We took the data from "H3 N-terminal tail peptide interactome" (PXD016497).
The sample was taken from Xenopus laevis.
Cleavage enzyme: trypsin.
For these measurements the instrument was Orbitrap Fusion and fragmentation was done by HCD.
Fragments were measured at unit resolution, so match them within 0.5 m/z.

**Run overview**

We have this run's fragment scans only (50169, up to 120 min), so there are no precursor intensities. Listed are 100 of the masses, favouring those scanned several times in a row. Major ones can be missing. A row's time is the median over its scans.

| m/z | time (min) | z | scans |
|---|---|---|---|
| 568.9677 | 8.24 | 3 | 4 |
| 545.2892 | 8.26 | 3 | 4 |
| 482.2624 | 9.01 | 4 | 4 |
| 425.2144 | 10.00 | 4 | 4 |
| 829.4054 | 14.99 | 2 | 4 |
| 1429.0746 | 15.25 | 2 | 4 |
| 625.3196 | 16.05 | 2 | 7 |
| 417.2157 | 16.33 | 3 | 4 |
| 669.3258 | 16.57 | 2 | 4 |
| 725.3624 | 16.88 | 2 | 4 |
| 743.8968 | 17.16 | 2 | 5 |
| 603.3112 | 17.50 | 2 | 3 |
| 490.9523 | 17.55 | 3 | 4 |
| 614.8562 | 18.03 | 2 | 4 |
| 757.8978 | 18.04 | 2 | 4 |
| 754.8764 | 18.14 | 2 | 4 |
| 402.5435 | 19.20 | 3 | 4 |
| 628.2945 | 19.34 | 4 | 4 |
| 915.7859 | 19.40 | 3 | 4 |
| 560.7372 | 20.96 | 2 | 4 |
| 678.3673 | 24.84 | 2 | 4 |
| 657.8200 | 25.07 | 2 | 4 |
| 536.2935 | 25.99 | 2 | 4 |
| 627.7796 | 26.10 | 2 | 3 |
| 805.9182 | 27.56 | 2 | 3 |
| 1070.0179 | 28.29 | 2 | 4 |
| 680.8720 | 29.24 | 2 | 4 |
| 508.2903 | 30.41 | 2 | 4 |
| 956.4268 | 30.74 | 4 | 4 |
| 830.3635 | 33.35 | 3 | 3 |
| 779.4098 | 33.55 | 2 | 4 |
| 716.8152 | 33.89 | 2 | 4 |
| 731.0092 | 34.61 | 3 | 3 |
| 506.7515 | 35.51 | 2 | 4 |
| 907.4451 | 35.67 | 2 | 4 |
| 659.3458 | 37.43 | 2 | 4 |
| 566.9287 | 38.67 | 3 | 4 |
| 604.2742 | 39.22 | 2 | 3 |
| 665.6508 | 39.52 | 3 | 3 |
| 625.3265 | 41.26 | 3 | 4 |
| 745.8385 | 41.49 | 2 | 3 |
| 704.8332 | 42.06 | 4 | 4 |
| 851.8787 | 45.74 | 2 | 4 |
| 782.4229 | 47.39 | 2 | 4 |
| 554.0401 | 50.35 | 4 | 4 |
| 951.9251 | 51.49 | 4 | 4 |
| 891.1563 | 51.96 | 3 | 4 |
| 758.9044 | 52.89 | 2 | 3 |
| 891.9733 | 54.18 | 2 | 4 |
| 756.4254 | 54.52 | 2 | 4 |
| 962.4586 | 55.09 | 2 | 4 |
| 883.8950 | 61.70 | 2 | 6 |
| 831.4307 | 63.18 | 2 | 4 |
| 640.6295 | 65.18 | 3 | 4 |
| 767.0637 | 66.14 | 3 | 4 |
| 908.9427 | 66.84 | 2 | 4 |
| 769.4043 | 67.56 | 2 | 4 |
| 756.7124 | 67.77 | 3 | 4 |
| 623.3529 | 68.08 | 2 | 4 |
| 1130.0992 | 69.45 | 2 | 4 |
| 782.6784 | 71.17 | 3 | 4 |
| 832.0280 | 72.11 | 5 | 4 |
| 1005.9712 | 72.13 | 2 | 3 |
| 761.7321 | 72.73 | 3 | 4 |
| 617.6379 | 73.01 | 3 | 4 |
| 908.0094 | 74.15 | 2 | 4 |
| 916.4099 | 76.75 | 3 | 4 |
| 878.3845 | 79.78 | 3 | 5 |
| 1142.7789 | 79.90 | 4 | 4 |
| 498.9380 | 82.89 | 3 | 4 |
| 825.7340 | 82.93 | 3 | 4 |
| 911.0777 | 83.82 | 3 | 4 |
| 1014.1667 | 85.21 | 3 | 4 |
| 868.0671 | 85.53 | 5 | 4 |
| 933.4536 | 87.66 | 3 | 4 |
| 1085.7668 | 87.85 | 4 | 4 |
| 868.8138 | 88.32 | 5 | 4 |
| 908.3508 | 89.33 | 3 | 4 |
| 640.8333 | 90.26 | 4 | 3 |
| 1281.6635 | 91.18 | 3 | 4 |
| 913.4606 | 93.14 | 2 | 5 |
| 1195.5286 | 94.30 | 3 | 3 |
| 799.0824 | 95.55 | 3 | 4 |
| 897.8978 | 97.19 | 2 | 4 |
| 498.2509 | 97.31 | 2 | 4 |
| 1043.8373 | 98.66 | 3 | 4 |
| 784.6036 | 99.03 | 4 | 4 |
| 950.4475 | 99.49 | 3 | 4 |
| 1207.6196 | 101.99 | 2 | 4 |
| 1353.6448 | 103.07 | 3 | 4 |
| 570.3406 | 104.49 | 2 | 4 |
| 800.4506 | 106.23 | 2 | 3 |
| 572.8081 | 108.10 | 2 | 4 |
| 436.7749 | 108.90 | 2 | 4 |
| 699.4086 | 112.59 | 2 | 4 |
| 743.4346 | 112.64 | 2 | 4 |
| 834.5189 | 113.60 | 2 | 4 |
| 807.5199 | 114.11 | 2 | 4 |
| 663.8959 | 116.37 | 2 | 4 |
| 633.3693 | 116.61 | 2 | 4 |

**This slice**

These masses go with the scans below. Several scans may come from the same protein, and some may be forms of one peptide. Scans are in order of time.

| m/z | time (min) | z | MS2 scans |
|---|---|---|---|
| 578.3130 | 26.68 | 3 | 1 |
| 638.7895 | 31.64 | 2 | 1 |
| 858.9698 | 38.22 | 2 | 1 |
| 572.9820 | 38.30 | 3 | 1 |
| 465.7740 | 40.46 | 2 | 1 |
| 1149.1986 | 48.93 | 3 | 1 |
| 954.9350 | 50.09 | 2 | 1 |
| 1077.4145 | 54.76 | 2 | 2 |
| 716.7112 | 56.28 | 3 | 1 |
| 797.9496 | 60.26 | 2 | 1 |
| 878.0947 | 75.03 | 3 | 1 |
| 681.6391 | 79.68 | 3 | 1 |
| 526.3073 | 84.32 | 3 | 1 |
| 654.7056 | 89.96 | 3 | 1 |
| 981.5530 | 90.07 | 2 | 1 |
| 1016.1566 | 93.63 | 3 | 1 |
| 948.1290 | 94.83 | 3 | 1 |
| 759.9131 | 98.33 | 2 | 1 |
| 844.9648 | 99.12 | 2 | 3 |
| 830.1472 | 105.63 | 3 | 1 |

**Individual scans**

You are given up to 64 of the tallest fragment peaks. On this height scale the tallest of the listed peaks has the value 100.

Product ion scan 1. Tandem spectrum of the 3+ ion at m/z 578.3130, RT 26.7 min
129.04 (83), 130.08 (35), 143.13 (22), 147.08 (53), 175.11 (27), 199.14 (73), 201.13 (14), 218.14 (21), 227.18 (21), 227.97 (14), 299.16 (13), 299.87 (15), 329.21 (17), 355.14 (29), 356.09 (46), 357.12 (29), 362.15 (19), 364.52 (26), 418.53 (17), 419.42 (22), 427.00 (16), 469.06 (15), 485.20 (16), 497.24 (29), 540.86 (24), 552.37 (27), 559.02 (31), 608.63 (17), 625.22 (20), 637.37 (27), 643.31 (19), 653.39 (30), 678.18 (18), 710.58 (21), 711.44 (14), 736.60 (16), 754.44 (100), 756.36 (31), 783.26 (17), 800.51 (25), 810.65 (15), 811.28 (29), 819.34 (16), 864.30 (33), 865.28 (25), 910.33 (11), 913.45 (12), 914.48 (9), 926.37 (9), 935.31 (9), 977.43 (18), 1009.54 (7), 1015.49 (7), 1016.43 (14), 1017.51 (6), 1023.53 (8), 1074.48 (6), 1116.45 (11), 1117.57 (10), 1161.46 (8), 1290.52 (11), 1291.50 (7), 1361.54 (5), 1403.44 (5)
Assigned peaks:
m/z 129.04: y1-H2O
m/z 147.08: y1
m/z 362.15: y3
m/z 419.42: y4
m/z 540.86: y15^3+
m/z 625.22: b6-H2O
m/z 643.31: b6
m/z 653.39: y12^2+
m/z 756.36: b7
m/z 810.65: y15^2+
m/z 864.30: y8
m/z 926.37: b9
m/z 977.43: y9
Proposed peptides: {"LKEGQSIIGLQM[+15.9949]GTNK": "99%"}
From: Transgelin (tagln2.L, A0A1L8FCQ5)

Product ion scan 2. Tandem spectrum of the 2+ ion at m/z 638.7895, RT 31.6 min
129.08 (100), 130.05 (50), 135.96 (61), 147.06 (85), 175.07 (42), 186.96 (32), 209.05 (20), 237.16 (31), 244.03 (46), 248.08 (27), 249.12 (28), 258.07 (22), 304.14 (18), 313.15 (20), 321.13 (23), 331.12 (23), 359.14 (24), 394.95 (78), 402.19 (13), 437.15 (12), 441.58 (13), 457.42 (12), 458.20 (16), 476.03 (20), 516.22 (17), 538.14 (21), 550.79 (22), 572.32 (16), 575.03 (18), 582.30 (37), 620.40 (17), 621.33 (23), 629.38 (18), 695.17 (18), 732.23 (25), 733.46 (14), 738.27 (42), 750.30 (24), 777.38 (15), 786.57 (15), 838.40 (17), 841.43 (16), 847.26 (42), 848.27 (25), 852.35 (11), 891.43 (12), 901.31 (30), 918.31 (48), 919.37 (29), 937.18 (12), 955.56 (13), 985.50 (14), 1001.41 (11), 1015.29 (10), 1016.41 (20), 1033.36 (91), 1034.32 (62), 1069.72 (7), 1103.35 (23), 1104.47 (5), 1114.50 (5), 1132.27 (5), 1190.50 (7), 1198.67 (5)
Assigned peaks:
m/z 129.08: y1-H2O
m/z 135.96: Y immonium
m/z 147.06: y1
m/z 244.03: b3
m/z 248.08: y2
m/z 331.12: a4
m/z 359.14: b4
m/z 394.95: y3
m/z 402.19: a5
m/z 732.23: y6
m/z 847.26: y7
m/z 848.27: y7 isotope
m/z 901.31: y8-NH3
m/z 918.31: y8
m/z 919.37: y8 isotope
m/z 1033.36: y9
m/z 1034.32: y9 isotope
m/z 1114.50: y10-H2O
m/z 1132.27: y10
Proposed peptides: {"SGVDADSSYFTK": "99%"}
From: dehydrogenase/reductase (SDR family) member 7 L homeolog isoform X1 (dhrs7.L, A0A1L8FA95)

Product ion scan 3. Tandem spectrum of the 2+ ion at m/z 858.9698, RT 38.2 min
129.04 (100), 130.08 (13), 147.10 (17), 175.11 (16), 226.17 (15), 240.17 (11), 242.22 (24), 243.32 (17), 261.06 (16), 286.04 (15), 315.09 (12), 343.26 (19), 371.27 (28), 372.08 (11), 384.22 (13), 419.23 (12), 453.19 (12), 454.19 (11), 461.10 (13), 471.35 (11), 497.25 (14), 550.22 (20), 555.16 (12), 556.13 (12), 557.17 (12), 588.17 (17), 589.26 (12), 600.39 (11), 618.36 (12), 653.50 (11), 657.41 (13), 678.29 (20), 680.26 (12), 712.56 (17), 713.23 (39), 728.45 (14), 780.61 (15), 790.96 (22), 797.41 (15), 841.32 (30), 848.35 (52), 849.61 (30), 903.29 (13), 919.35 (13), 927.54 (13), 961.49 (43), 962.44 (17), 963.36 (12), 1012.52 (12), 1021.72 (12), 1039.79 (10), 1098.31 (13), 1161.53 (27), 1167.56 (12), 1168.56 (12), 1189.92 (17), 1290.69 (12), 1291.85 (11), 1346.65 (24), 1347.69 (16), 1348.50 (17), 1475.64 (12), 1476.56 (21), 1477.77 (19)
Against scan 1, the neutral mass is about 15.99 Da lighter. Shared peaks include scan 1's y1 and y4. Shifted by that mass: scan 1's y8 to 848.35, y9 to 961.49.
Assigned peaks:
m/z 129.04: y1-H2O
m/z 147.10: y1
m/z 242.22: b2
m/z 261.06: y2
m/z 343.26: a3
m/z 371.27: b3
m/z 419.23: y4
m/z 550.22: y5
m/z 678.29: y6
m/z 728.45: a7
m/z 848.35: y8
m/z 849.61: p-H2O^2+
m/z 961.49: y9
m/z 962.44: y9 isotope
m/z 1161.53: y11
m/z 1167.56: b11
m/z 1346.65: y13
m/z 1347.69: y13 isotope
m/z 1475.64: y14
Proposed peptides: {"LKEGQSIIGLQMGTNK": "99%"}
From: Transgelin (tagln2.L, A0A1L8FCQ5)

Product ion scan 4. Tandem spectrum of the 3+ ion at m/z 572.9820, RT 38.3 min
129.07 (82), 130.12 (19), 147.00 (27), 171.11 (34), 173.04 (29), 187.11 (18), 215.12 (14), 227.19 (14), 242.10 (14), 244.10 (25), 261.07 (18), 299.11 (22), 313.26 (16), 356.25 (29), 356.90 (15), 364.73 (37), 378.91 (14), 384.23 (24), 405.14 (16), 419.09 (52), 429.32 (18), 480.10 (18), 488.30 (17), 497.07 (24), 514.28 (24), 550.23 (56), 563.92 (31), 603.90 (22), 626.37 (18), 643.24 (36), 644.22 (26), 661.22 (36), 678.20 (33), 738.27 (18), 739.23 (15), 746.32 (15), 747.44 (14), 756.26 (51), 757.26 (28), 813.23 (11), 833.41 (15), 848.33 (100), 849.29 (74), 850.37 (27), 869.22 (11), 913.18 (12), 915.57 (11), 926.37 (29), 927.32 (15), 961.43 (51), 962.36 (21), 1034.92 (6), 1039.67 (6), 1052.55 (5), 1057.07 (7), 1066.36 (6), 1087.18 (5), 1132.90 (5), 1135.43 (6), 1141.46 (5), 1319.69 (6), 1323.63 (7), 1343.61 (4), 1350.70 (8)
The same neutral mass as scan 3, in a different charge state and at about the same time. Shared peaks include that scan's b2, y1, y2, y4, y5, y6, y8 and y9.
Assigned peaks:
m/z 129.07: y1-H2O
m/z 147.00: y1
m/z 242.10: b2
m/z 244.10: y2-NH3
m/z 261.07: y2
m/z 378.91: b7^2+
m/z 419.09: y4
m/z 550.23: y5
m/z 643.24: b6
m/z 661.22: y6-NH3
m/z 678.20: y6
m/z 738.27: y14^2+ or b7-H2O
m/z 756.26: b7
m/z 757.26: b7 isotope
m/z 848.33: y8
m/z 926.37: b9
m/z 927.32: b9 isotope
m/z 961.43: y9
m/z 962.36: y9 isotope
m/z 1039.67: b10
Proposed peptides: {"LKEGQSIIGLQMGTNK": "99%"}
From: Transgelin (tagln2.L, A0A1L8FCQ5)

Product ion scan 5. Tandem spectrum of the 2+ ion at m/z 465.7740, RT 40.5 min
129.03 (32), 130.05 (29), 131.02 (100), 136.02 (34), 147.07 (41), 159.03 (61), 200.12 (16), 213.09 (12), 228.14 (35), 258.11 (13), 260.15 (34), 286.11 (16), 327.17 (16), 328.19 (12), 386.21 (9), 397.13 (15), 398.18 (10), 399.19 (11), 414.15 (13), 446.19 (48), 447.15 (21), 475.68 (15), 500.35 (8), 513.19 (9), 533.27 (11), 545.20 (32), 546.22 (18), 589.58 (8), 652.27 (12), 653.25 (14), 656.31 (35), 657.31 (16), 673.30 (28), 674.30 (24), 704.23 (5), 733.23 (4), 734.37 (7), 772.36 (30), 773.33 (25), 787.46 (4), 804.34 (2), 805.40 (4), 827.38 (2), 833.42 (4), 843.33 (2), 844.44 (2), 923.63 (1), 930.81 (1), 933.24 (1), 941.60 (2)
Assigned peaks:
m/z 129.03: y1-H2O
m/z 131.02: a2
m/z 147.07: y1
m/z 258.11: b3
m/z 260.15: y2
m/z 386.21: b4
m/z 446.19: y3
m/z 545.20: y4
m/z 653.25: b6-H2O
m/z 656.31: y5-NH3
m/z 657.31: y5-NH3 isotope
m/z 673.30: y5
m/z 772.36: y6
Proposed peptides: {"SAVQVWLK": "99%"}
From: Transgelin (tagln2.L, A0A1L8FCQ5)

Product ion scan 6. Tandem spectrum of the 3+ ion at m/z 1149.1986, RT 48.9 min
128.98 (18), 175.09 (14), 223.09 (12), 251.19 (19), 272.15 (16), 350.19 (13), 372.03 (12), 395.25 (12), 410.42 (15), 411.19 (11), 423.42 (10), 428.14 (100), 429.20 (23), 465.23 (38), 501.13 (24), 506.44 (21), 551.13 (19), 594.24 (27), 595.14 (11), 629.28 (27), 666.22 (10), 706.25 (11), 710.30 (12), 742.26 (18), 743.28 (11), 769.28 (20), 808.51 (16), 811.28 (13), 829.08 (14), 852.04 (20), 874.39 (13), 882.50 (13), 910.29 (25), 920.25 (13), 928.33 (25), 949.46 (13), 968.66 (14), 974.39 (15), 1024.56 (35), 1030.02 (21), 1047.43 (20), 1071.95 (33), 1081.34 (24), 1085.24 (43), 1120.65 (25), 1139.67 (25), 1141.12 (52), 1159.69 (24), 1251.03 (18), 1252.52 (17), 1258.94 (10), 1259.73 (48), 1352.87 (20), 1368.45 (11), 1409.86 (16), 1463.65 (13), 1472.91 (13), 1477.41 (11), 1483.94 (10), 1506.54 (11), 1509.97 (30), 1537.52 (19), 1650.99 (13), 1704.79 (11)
Assigned peaks:
m/z 175.09: y1
m/z 251.19: b4^2+
m/z 272.15: y4^2+
m/z 372.03: b3
m/z 428.14: y3
m/z 429.20: y3 isotope
m/z 465.23: b8^2+
m/z 501.13: b4
m/z 629.28: b5
m/z 742.26: b6
m/z 743.28: b6 isotope
m/z 811.28: b7-H2O
m/z 829.08: b15^2+ or b7
m/z 910.29: b8-H2O
m/z 928.33: b8
m/z 1030.02: y17-H2O^2+
m/z 1258.94: y21^2+
m/z 1368.45: b12
m/z 1463.65: y25-H2O^2+
m/z 1472.91: y25^2+
m/z 1537.52: y26^2+
Proposed peptides: {"AYHEQLSVPEITNACFEYSNQM[+15.9949]VKCDPRR as its M+1 isotope": "80%"}
From: Tubulin alpha chain (XELAEV_18017872mg, A0A974HTA2), if the peptide is right

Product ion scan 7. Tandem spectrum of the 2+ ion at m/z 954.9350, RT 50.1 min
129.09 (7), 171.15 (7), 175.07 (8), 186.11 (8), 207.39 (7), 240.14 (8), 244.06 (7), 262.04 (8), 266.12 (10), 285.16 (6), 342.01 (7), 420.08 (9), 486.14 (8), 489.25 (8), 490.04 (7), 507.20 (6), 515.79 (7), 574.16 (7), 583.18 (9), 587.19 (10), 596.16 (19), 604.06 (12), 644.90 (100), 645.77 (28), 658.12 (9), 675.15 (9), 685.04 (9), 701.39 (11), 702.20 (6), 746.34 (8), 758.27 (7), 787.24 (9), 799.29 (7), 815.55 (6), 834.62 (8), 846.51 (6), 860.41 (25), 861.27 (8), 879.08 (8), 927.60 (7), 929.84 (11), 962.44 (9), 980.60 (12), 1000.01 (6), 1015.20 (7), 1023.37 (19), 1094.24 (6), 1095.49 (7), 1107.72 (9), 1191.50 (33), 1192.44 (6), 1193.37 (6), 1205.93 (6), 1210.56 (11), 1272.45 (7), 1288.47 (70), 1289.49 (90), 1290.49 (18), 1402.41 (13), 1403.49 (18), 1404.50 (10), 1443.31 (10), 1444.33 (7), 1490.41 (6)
Assigned peaks:
m/z 175.07: y1
m/z 285.16: b3-H2O
m/z 342.01: b4-H2O
m/z 489.25: b5-H2O
m/z 507.20: b5
m/z 587.19: y11-H2O^2+
m/z 596.16: y11^2+
m/z 604.06: b6-NH3
m/z 644.90: y12^2+
m/z 701.39: b7-NH3
m/z 702.20: b7-NH3 isotope
m/z 746.34: y6
m/z 787.24: a8
m/z 860.41: y8
m/z 861.27: y8 isotope
m/z 1023.37: y9
m/z 1094.24: y10
m/z 1191.50: y11
m/z 1288.47: y12
m/z 1402.41: y13 or b15-NH3
Proposed peptides: {"SNTGFNPPAYGGGAQWER": "99%"}
From: ATP-dependent RNA helicase A protein (dhx9, Q68FK8)

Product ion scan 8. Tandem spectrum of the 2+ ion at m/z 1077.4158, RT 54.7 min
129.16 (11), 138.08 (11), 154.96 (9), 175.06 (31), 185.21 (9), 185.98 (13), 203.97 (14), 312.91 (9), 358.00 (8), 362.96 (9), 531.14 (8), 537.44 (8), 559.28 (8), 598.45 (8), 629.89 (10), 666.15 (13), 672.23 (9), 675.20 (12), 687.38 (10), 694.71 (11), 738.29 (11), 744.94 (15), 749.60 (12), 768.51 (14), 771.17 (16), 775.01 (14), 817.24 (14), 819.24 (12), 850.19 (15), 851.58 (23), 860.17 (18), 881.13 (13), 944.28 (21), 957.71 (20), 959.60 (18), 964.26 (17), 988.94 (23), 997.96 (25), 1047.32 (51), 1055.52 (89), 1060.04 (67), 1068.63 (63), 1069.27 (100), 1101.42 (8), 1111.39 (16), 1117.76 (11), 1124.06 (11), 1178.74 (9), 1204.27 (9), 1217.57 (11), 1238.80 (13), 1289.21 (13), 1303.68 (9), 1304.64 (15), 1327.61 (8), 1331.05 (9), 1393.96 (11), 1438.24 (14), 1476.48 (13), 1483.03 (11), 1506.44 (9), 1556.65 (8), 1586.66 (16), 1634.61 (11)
Assigned peaks: no assignments
Proposed peptides: no reliable match

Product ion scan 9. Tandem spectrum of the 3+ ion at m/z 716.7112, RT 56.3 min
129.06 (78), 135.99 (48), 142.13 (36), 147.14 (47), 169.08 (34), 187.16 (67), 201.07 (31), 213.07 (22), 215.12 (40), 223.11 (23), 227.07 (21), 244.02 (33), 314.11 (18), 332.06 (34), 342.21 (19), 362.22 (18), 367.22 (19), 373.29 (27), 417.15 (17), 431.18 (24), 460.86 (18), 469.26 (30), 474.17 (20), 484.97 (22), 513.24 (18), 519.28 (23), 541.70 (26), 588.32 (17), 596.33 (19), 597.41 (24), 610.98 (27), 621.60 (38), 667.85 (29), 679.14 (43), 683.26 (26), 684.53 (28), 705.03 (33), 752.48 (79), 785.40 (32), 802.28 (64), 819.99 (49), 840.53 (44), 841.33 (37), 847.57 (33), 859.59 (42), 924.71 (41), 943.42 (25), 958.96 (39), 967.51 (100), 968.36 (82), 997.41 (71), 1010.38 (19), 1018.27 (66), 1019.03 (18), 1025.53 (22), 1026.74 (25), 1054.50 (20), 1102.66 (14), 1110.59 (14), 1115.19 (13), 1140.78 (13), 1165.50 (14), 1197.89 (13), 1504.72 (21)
Assigned peaks:
m/z 129.06: y1-H2O
m/z 147.14: y1
m/z 187.16: a2
m/z 215.12: b2
m/z 373.29: y3
m/z 431.18: b4
m/z 484.97: y8^2+
m/z 513.24: y9^2+
m/z 621.60: y11^2+
m/z 679.14: y12^2+ or y18^3+
m/z 752.48: y13^2+
m/z 802.28: y14^2+
m/z 840.53: y7
m/z 859.59: y15^2+
m/z 967.51: y17^2+
m/z 1018.27: y18^2+
m/z 1025.53: y9
m/z 1140.78: y10
Proposed peptides: {"LTSEDVFDTDGKPRVDILK": "99%"}
From: a variant or close relative of Serine/threonine-protein phosphatase (ppp3ca.S, Q801N4)

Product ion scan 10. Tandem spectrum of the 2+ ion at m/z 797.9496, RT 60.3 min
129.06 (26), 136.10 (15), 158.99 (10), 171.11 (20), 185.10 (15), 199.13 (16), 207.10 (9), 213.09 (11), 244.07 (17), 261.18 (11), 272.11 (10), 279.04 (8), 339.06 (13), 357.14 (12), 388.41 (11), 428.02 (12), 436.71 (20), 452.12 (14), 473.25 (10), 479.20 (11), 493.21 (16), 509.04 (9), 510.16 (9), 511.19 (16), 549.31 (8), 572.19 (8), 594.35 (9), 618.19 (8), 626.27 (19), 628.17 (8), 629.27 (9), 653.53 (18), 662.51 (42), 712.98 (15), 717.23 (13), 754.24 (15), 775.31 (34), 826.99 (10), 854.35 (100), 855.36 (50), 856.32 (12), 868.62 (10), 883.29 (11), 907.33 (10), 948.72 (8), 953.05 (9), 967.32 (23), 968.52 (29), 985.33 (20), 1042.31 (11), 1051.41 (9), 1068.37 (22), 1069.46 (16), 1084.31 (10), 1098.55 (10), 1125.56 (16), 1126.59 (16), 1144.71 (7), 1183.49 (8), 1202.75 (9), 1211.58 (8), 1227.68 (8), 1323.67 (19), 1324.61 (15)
Assigned peaks:
m/z 171.11: b2
m/z 244.07: a3
m/z 272.11: b3
m/z 452.12: b5-H2O
m/z 473.25: y5
m/z 509.04: b6-H2O
m/z 572.19: y6
m/z 628.17: b7
m/z 629.27: y7
m/z 662.51: y14^2+
m/z 712.98: y15^2+
m/z 854.35: y9
m/z 855.36: y9 isotope
m/z 967.32: y10
m/z 1051.41: y11-NH3
m/z 1068.37: y11
m/z 1069.46: y11 isotope
m/z 1125.56: y12
m/z 1323.67: y14
m/z 1324.61: y14 isotope
Proposed peptides: {"GLTPTGTLPQGVLAGGR": "99%"}
From: a variant or close relative of Serine/threonine-protein phosphatase (ppp3ca.S, Q801N4)

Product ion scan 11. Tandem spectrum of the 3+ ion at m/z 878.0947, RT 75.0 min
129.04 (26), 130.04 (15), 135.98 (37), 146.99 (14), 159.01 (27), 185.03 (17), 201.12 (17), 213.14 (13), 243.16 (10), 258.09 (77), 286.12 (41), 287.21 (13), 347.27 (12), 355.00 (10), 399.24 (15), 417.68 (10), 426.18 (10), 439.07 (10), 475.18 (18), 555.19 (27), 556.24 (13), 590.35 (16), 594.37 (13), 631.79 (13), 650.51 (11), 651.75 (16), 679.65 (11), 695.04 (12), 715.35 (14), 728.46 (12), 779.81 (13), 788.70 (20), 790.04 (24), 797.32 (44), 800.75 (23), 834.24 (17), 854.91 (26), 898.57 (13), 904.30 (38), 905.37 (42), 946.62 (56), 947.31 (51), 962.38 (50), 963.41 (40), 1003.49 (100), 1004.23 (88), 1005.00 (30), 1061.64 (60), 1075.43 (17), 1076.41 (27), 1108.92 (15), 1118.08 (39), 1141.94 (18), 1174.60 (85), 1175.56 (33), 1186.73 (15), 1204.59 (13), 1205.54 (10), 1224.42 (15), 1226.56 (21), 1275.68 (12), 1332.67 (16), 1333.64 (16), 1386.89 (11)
Assigned peaks:
m/z 129.04: a2 or y1-H2O
m/z 146.99: y1
m/z 243.16: y2-NH3
m/z 258.09: a3
m/z 286.12: b3
m/z 347.27: y3
m/z 475.18: y5
m/z 555.19: b5-H2O
m/z 556.24: b5-H2O isotope
m/z 590.35: y6
m/z 594.37: b11^2+
m/z 679.65: b13^2+
m/z 779.81: b15^2+
m/z 904.30: b8
m/z 905.37: y9
m/z 962.38: y10
m/z 1003.49: b9
m/z 1075.43: y11
m/z 1108.92: y22^2+
m/z 1204.59: y12
m/z 1205.54: y12 isotope
m/z 1275.68: y13
m/z 1332.67: y14
m/z 1333.64: y14 isotope
Proposed peptides: {"VGEMRSDEVPSLGAELGDSIDGASLK": "99%"}
From: ATP-dependent RNA helicase A protein (dhx9, Q68FK8)

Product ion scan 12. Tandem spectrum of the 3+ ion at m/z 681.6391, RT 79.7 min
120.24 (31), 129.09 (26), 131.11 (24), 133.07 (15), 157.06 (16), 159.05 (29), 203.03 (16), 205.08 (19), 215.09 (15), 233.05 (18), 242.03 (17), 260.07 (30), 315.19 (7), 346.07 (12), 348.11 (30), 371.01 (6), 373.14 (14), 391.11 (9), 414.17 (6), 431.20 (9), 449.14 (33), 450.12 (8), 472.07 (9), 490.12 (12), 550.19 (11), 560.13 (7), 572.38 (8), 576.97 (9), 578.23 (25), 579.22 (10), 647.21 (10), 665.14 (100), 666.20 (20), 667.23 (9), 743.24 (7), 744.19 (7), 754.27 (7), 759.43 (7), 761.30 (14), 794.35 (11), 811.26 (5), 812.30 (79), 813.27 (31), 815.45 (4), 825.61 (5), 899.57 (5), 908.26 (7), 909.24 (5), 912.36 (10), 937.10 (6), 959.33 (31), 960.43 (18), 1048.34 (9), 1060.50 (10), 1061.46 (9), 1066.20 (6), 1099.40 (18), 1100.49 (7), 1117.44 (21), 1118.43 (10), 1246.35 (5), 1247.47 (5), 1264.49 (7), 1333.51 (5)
Assigned peaks:
m/z 120.24: F immonium
m/z 129.09: y1-H2O
m/z 159.05: b2
m/z 242.03: b3-H2O
m/z 260.07: b3
m/z 348.11: y4
m/z 373.14: b4-H2O
m/z 391.11: b4
m/z 431.20: y5-H2O
m/z 449.14: y5
m/z 450.12: y5 isotope
m/z 472.07: b5-H2O
m/z 490.12: b5
m/z 550.19: y11-H2O^2+
m/z 560.13: y6-H2O
m/z 578.23: y6
m/z 579.22: y6 isotope
m/z 647.21: y7-H2O
m/z 665.14: y7
m/z 666.20: y7 isotope
m/z 761.30: b8-H2O
m/z 794.35: y8-H2O
m/z 812.30: y8
m/z 813.27: y8 isotope
m/z 908.26: b9-H2O
m/z 909.24: b9-H2O isotope
m/z 959.33: y9
m/z 960.43: y9 isotope
m/z 1060.50: y10
m/z 1099.40: y11-H2O
m/z 1100.49: y11-H2O isotope
m/z 1117.44: y11
m/z 1118.43: y11 isotope
m/z 1247.47: y12-NH3
m/z 1264.49: y12
m/z 1333.51: y13-H2O
Proposed peptides: {"SATMVDSSFGTFFSETGSGK": "99%"}
From: Tubulin alpha chain (XELAEV_18017872mg, A0A974HTA2)

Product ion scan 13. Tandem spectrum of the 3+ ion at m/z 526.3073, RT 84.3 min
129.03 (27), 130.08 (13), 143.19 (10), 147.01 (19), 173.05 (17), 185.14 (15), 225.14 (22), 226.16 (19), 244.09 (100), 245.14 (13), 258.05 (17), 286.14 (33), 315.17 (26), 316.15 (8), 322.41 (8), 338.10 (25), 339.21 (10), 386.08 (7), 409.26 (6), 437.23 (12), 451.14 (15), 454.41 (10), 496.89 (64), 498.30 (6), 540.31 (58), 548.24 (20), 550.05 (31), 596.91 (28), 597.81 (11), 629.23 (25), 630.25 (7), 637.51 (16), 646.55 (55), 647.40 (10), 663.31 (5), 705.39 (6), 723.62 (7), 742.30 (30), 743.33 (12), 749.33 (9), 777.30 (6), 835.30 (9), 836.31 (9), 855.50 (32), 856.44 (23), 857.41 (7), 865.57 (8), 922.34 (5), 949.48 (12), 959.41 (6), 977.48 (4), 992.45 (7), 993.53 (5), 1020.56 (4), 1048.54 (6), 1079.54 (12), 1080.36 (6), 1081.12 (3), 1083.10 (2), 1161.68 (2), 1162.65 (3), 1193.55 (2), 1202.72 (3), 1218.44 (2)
Assigned peaks:
m/z 129.03: y1-H2O
m/z 147.01: y1
m/z 173.05: b2
m/z 244.09: y2
m/z 258.05: a3
m/z 286.14: b3
m/z 315.17: y3
m/z 409.26: b8-H2O^2+
m/z 496.89: y9^2+
m/z 540.31: y10^2+
m/z 596.91: y11^2+
m/z 629.23: y6
m/z 630.25: y6 isotope
m/z 637.51: y12-H2O^2+
m/z 646.55: y12^2+
m/z 742.30: y7
m/z 743.33: y7 isotope
m/z 835.30: b8
m/z 855.50: y8
m/z 856.44: y8 isotope
m/z 992.45: y9
m/z 993.53: y9 isotope
m/z 1079.54: y10
m/z 1080.36: y10 isotope
Proposed peptides: {"DGIVLSHLINSLAPK": "99%"}
From: a variant or close relative of Transgelin (tagln2.L, A0A1L8FCQ5)

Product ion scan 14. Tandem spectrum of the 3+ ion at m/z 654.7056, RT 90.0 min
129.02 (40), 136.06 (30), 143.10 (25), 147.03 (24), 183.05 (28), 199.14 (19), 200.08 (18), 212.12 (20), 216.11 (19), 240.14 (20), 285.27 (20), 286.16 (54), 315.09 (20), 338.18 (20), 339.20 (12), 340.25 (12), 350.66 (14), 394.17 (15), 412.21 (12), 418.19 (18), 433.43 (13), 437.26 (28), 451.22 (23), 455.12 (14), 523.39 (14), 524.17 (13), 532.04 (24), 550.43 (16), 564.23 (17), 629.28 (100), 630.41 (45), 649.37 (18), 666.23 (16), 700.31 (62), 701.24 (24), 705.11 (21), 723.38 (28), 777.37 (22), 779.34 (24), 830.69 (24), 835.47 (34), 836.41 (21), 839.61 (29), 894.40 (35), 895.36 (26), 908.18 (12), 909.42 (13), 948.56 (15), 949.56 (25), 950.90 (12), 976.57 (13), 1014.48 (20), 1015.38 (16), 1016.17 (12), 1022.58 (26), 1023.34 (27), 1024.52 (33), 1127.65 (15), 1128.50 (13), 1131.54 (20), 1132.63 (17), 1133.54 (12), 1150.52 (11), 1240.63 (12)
Assigned peaks:
m/z 129.02: y1-H2O
m/z 147.03: y1
m/z 286.16: b3
m/z 315.09: y6^2+
m/z 350.66: y7^2+
m/z 418.19: y4
m/z 451.22: y9^2+
m/z 532.04: b10^2+
m/z 564.23: y11^2+
m/z 629.28: y6
m/z 630.41: y6 isotope
m/z 700.31: y7
m/z 701.24: y7 isotope
m/z 835.47: b8
m/z 836.41: b8 isotope
m/z 948.56: b9
m/z 1014.48: y10
m/z 1015.38: y10 isotope
m/z 1127.65: y11
m/z 1128.50: y11 isotope
m/z 1131.54: b11-H2O
m/z 1132.63: b11-H2O isotope
m/z 1240.63: y12
Proposed peptides: {"DGIVLSHLINSLAPNSIAK": "99%"}
From: Transgelin (tagln2.L, A0A1L8FCQ5)

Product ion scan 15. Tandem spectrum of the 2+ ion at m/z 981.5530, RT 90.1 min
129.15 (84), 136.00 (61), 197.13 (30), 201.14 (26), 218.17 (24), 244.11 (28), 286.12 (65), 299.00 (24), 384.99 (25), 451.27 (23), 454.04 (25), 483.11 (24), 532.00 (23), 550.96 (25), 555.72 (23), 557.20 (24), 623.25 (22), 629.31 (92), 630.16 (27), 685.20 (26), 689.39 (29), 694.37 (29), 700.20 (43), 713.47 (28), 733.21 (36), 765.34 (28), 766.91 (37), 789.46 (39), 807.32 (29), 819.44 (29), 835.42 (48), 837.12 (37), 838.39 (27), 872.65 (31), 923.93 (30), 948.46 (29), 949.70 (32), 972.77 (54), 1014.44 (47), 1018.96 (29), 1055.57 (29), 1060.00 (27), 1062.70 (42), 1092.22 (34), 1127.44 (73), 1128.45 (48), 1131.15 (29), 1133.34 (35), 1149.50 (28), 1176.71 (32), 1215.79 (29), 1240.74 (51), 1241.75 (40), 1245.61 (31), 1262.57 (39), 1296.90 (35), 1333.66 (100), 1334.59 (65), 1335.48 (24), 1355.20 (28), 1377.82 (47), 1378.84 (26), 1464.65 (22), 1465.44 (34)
Same neutral mass as scan 14, in a different charge state and at about the same time. Shared peaks include that scan's b3, b8, b9, y6, y7, y10, y11 and y12.
Assigned peaks:
m/z 129.15: y1-H2O
m/z 201.14: y2-NH3
m/z 218.17: y2
m/z 286.12: b3
m/z 384.99: b4
m/z 532.00: b10^2+ or y5
m/z 557.20: a6
m/z 629.31: y6
m/z 630.16: y6 isotope
m/z 689.39: y13^2+
m/z 694.37: a7
m/z 700.20: y7
m/z 733.21: y14^2+
m/z 789.46: y15^2+
m/z 835.42: b8
m/z 923.93: y18^2+
m/z 948.46: b9
m/z 972.77: p-H2O^2+
m/z 1014.44: y10
m/z 1062.70: b10
m/z 1127.44: y11
m/z 1128.45: y11 isotope
m/z 1149.50: b11
m/z 1240.74: y12
m/z 1241.75: y12 isotope
m/z 1262.57: b12
m/z 1333.66: b13
m/z 1334.59: b13 isotope
m/z 1377.82: y13
m/z 1378.84: y13 isotope
m/z 1464.65: y14
Proposed peptides: {"DGIVLSHLINSLAPNSIAK": "99%"}
From: Transgelin (tagln2.L, A0A1L8FCQ5)

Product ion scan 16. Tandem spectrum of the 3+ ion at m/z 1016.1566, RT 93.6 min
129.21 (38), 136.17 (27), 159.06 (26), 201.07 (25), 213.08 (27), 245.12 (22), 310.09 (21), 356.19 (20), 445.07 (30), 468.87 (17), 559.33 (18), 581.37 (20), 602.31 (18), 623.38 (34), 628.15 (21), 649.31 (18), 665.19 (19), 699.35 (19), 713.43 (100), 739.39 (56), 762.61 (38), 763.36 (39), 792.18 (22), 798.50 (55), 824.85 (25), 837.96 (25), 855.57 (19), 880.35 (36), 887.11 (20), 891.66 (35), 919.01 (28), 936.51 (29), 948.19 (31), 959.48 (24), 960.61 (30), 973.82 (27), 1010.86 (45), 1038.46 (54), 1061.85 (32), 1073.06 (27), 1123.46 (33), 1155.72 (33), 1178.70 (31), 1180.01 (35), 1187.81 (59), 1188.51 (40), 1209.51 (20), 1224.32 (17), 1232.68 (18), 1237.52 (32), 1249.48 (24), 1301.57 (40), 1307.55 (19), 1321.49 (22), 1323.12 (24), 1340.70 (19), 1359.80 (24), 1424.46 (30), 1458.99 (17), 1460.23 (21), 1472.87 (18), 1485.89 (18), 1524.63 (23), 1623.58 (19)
Assigned peaks:
m/z 136.17: Y immonium
m/z 201.07: b2
m/z 445.07: b4
m/z 468.87: y7^2+
m/z 792.18: y21^3+
m/z 880.35: y15^2+
m/z 936.51: y7
m/z 959.48: y17^2+
m/z 1123.46: y20^2+
m/z 1187.81: y21^2+
m/z 1237.52: y22^2+
m/z 1301.57: y23^2+
m/z 1307.55: y11
m/z 1424.46: b13
Proposed peptides: {"LSEDEVETLLSAHEDANGSINYEELIR": "90%"}
From: MGC84744 protein (myl6.L, Q68ET0)

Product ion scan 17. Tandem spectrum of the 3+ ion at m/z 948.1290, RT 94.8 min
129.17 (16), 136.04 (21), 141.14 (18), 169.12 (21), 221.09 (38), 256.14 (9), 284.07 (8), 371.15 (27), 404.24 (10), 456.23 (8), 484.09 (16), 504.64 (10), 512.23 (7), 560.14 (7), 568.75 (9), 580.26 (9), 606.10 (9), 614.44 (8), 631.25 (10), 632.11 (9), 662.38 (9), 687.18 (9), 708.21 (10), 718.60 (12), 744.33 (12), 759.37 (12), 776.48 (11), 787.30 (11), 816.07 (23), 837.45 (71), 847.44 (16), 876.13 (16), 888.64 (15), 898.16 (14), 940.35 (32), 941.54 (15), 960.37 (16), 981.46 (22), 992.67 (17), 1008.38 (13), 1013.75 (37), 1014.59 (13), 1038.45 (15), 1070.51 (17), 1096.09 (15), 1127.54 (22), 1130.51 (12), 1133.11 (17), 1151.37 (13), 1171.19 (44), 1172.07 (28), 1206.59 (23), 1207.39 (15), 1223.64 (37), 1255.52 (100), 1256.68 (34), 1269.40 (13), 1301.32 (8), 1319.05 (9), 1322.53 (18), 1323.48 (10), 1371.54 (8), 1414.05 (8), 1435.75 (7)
Assigned peaks:
m/z 136.04: Y immonium
m/z 221.09: b2
m/z 560.14: y5
m/z 568.75: y10^2+
m/z 718.60: y12^2+
m/z 837.45: y22^3+
m/z 876.13: y15^2+
m/z 940.35: y16^2+
m/z 1013.75: y17^2+
m/z 1070.51: y18^2+
m/z 1127.54: y19^2+
m/z 1133.11: b20-H2O^2+
m/z 1171.19: y20^2+
m/z 1206.59: y21^2+
m/z 1255.52: y22^2+
m/z 1322.53: y11
m/z 1323.48: y11 isotope
m/z 1435.75: y12
Proposed peptides: {"YGIPASDLFQTVDLWEGKDM[+15.9949]ASVQR": "99%"}
From: Transgelin (tagln2.L, A0A1L8FCQ5)

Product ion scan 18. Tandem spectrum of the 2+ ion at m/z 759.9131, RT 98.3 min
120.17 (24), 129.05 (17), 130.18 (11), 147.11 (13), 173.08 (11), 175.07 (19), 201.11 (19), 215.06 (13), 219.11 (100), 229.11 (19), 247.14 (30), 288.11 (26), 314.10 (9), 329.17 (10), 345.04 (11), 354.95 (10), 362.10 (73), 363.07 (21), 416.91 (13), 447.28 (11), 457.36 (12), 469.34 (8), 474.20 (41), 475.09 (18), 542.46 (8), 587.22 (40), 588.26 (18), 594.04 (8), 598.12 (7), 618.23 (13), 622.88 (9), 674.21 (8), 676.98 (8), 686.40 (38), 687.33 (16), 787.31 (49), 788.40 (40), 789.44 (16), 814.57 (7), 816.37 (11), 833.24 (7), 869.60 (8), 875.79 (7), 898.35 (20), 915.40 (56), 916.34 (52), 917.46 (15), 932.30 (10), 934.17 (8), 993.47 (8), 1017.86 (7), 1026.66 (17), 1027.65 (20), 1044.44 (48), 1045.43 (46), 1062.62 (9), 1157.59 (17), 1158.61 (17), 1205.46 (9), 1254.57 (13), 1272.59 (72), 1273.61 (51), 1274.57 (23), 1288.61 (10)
Assigned peaks:
m/z 175.07: y1
m/z 219.11: a2
m/z 229.11: b2-H2O
m/z 247.14: b2
m/z 288.11: y2
m/z 345.04: b3-NH3
m/z 362.10: b3
m/z 363.07: b3 isotope
m/z 474.20: y4
m/z 587.22: y5
m/z 588.26: y5 isotope
m/z 686.40: y6
m/z 687.33: y6 isotope
m/z 787.31: y7
m/z 816.37: b7-NH3
m/z 833.24: b7
m/z 915.40: y8
m/z 932.30: b8
m/z 1044.44: y9
m/z 1157.59: y10
m/z 1254.57: y11-H2O
m/z 1272.59: y11
m/z 1273.61: y11 isotope
Proposed peptides: {"FVDLEQTVIGEIR": "99%"}
From: Tubulin alpha chain (XELAEV_18017872mg, A0A974HTA2)

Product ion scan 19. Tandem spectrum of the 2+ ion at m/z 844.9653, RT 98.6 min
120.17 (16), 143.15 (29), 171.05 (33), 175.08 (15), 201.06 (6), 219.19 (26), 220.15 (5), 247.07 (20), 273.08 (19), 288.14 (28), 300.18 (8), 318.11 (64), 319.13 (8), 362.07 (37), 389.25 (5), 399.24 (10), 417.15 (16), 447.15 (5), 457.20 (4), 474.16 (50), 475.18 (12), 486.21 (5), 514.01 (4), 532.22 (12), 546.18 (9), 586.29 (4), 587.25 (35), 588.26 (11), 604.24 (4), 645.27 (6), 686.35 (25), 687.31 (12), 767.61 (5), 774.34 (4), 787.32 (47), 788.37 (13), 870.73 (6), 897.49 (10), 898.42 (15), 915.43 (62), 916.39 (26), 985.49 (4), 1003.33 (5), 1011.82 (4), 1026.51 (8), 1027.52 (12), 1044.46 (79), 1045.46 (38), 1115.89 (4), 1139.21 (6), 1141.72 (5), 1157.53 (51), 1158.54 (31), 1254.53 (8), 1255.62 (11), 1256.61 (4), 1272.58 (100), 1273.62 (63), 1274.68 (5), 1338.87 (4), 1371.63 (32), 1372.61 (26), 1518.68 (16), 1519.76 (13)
Against scan 18, the neutral mass is about 170.10 Da heavier. Recurring here: scan 18's y4, y5, y6, y7, y8, y9, y10 and y11. Shifted by that mass: that scan's b3 to 532.22 (b5 here), b7 to 1003.33 (b9 here).
Assigned peaks:
m/z 120.17: F immonium
m/z 143.15: a2
m/z 171.05: b2
m/z 175.08: y1
m/z 288.14: y2
m/z 300.18: b3-H2O
m/z 318.11: b3
m/z 389.25: a4
m/z 399.24: b4-H2O
m/z 417.15: y3 or b4
m/z 457.20: y4-NH3
m/z 474.16: y4
m/z 475.18: y4 isotope
m/z 532.22: b5
m/z 587.25: y5
m/z 588.26: y5 isotope
m/z 645.27: b6
m/z 686.35: y6
m/z 687.31: y6 isotope
m/z 774.34: b7
m/z 787.32: y7
m/z 788.37: y7 isotope
m/z 897.49: y8-H2O
m/z 898.42: y8-NH3
m/z 915.43: y8
m/z 916.39: y8 isotope
m/z 985.49: b9-H2O
m/z 1003.33: b9
m/z 1026.51: y9-H2O
m/z 1027.52: y9-NH3
m/z 1044.46: y9
m/z 1045.46: y9 isotope
m/z 1157.53: y10
m/z 1158.54: y10 isotope
m/z 1254.53: y11-H2O or b12-H2O
m/z 1255.62: b12-NH3 or y11-NH3
m/z 1272.58: y11
m/z 1273.62: y11 isotope
m/z 1371.63: y12
m/z 1372.61: y12 isotope
m/z 1518.68: y13
m/z 1519.76: y13 isotope
Proposed peptides: {"AVFVDLEQTVIGEIR": "99%"}
From: Tubulin alpha chain (XELAEV_18017872mg, A0A974HTA2)

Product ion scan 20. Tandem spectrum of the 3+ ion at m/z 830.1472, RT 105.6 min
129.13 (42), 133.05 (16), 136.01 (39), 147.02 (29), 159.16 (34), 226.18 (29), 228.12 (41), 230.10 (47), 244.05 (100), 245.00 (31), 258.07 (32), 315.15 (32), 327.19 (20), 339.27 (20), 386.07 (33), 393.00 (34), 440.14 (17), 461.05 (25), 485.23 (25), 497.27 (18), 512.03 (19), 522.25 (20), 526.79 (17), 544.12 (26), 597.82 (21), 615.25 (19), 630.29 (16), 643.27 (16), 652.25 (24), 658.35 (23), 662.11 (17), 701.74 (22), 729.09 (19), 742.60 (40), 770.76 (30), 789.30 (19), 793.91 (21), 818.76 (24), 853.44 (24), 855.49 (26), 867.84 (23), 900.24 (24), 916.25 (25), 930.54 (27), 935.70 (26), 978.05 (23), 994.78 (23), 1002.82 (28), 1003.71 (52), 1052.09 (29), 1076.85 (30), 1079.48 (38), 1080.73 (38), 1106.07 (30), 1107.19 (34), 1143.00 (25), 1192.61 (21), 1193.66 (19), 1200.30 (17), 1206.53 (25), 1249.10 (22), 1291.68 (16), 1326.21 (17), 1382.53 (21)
Compared with scan 13, the neutral mass is about 911.52 Da heavier. The peaks in common include that scan's y1, y2, y3, y8 and y10.
Assigned peaks:
m/z 147.02: y1
m/z 159.16: W immonium
m/z 230.10: a3
m/z 244.05: y2
m/z 258.07: b3
m/z 315.15: y3
m/z 386.07: b4
m/z 485.23: b5
m/z 497.27: y5-H2O
m/z 643.27: a6
m/z 701.74: y19^3+
m/z 789.30: y15^2+
m/z 853.44: y16^2+
m/z 855.49: y8
m/z 930.54: b17^2+
m/z 1002.82: y18^2+
m/z 1052.09: y19^2+
m/z 1079.48: y10
m/z 1107.19: y20-H2O^2+
m/z 1192.61: y11
m/z 1193.66: y11 isotope
m/z 1291.68: y12
Proposed peptides: {"SAVQVWLKDGIVLSHLINSLAPK": "99%"}
From: a variant or close relative of Transgelin (tagln2.L, A0A1L8FCQ5)

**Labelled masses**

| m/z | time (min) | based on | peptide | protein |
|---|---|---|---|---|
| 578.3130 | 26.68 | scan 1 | LKEGQSIIGLQM[+15.9949]GTNK | tagln2.L |
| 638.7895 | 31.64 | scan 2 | SGVDADSSYFTK | dhrs7.L |
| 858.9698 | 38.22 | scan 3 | LKEGQSIIGLQMGTNK | tagln2.L |
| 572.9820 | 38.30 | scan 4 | LKEGQSIIGLQMGTNK | tagln2.L |
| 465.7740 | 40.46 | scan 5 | SAVQVWLK | tagln2.L |
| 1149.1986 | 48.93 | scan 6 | AYHEQLSVPEITNACFEYSNQM[+15.9949]VKCDPRR as its M+1 isotope (uncertain) | Tubulin alpha chain (A0A974HTA2), if the peptide is right |
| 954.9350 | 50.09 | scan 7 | SNTGFNPPAYGGGAQWER | dhx9 |
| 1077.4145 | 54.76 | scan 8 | not assigned | - |
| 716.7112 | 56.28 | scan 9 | LTSEDVFDTDGKPRVDILK | a variant or close relative of ppp3ca.S |
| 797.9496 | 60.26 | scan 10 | GLTPTGTLPQGVLAGGR | a variant or close relative of ppp3ca.S |
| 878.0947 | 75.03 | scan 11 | VGEMRSDEVPSLGAELGDSIDGASLK | dhx9 |
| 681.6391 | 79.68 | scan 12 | SATMVDSSFGTFFSETGSGK | Tubulin alpha chain (A0A974HTA2) |
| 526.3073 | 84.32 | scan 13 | DGIVLSHLINSLAPK | a variant or close relative of tagln2.L |
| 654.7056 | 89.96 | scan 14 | DGIVLSHLINSLAPNSIAK | tagln2.L |
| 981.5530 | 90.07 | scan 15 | DGIVLSHLINSLAPNSIAK | tagln2.L |
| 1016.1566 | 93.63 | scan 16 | LSEDEVETLLSAHEDANGSINYEELIR | myl6.L |
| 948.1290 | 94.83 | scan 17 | YGIPASDLFQTVDLWEGKDM[+15.9949]ASVQR | tagln2.L |
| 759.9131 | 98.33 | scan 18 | FVDLEQTVIGEIR | Tubulin alpha chain (A0A974HTA2) |
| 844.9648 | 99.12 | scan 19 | AVFVDLEQTVIGEIR | Tubulin alpha chain (A0A974HTA2) |
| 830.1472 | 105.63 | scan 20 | SAVQVWLKDGIVLSHLINSLAPK | a variant or close relative of tagln2.L |

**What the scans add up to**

- Scans 1, 3, 4, 5, 13, 14, 15, 17 and 20: 6 peptides of Transgelin (tagln2.L, A0A1L8FCQ5) or of its close relatives.
- Scans 7 and 11: 2 peptides of ATP-dependent RNA helicase A protein (dhx9, Q68FK8). These scans cover residues 72-97 and 127-144 of its 1262 residues.
- Scans 9 and 10: 2 peptides of Serine/threonine-protein phosphatase (ppp3ca.S, Q801N4) or of its close relatives.
- Scans 12, 18 and 19: 3 peptides of Tubulin alpha chain (XELAEV_18017872mg, A0A974HTA2). These scans cover residues 41-60 and 65-79 of its 450 residues. Scan 6 may belong here too.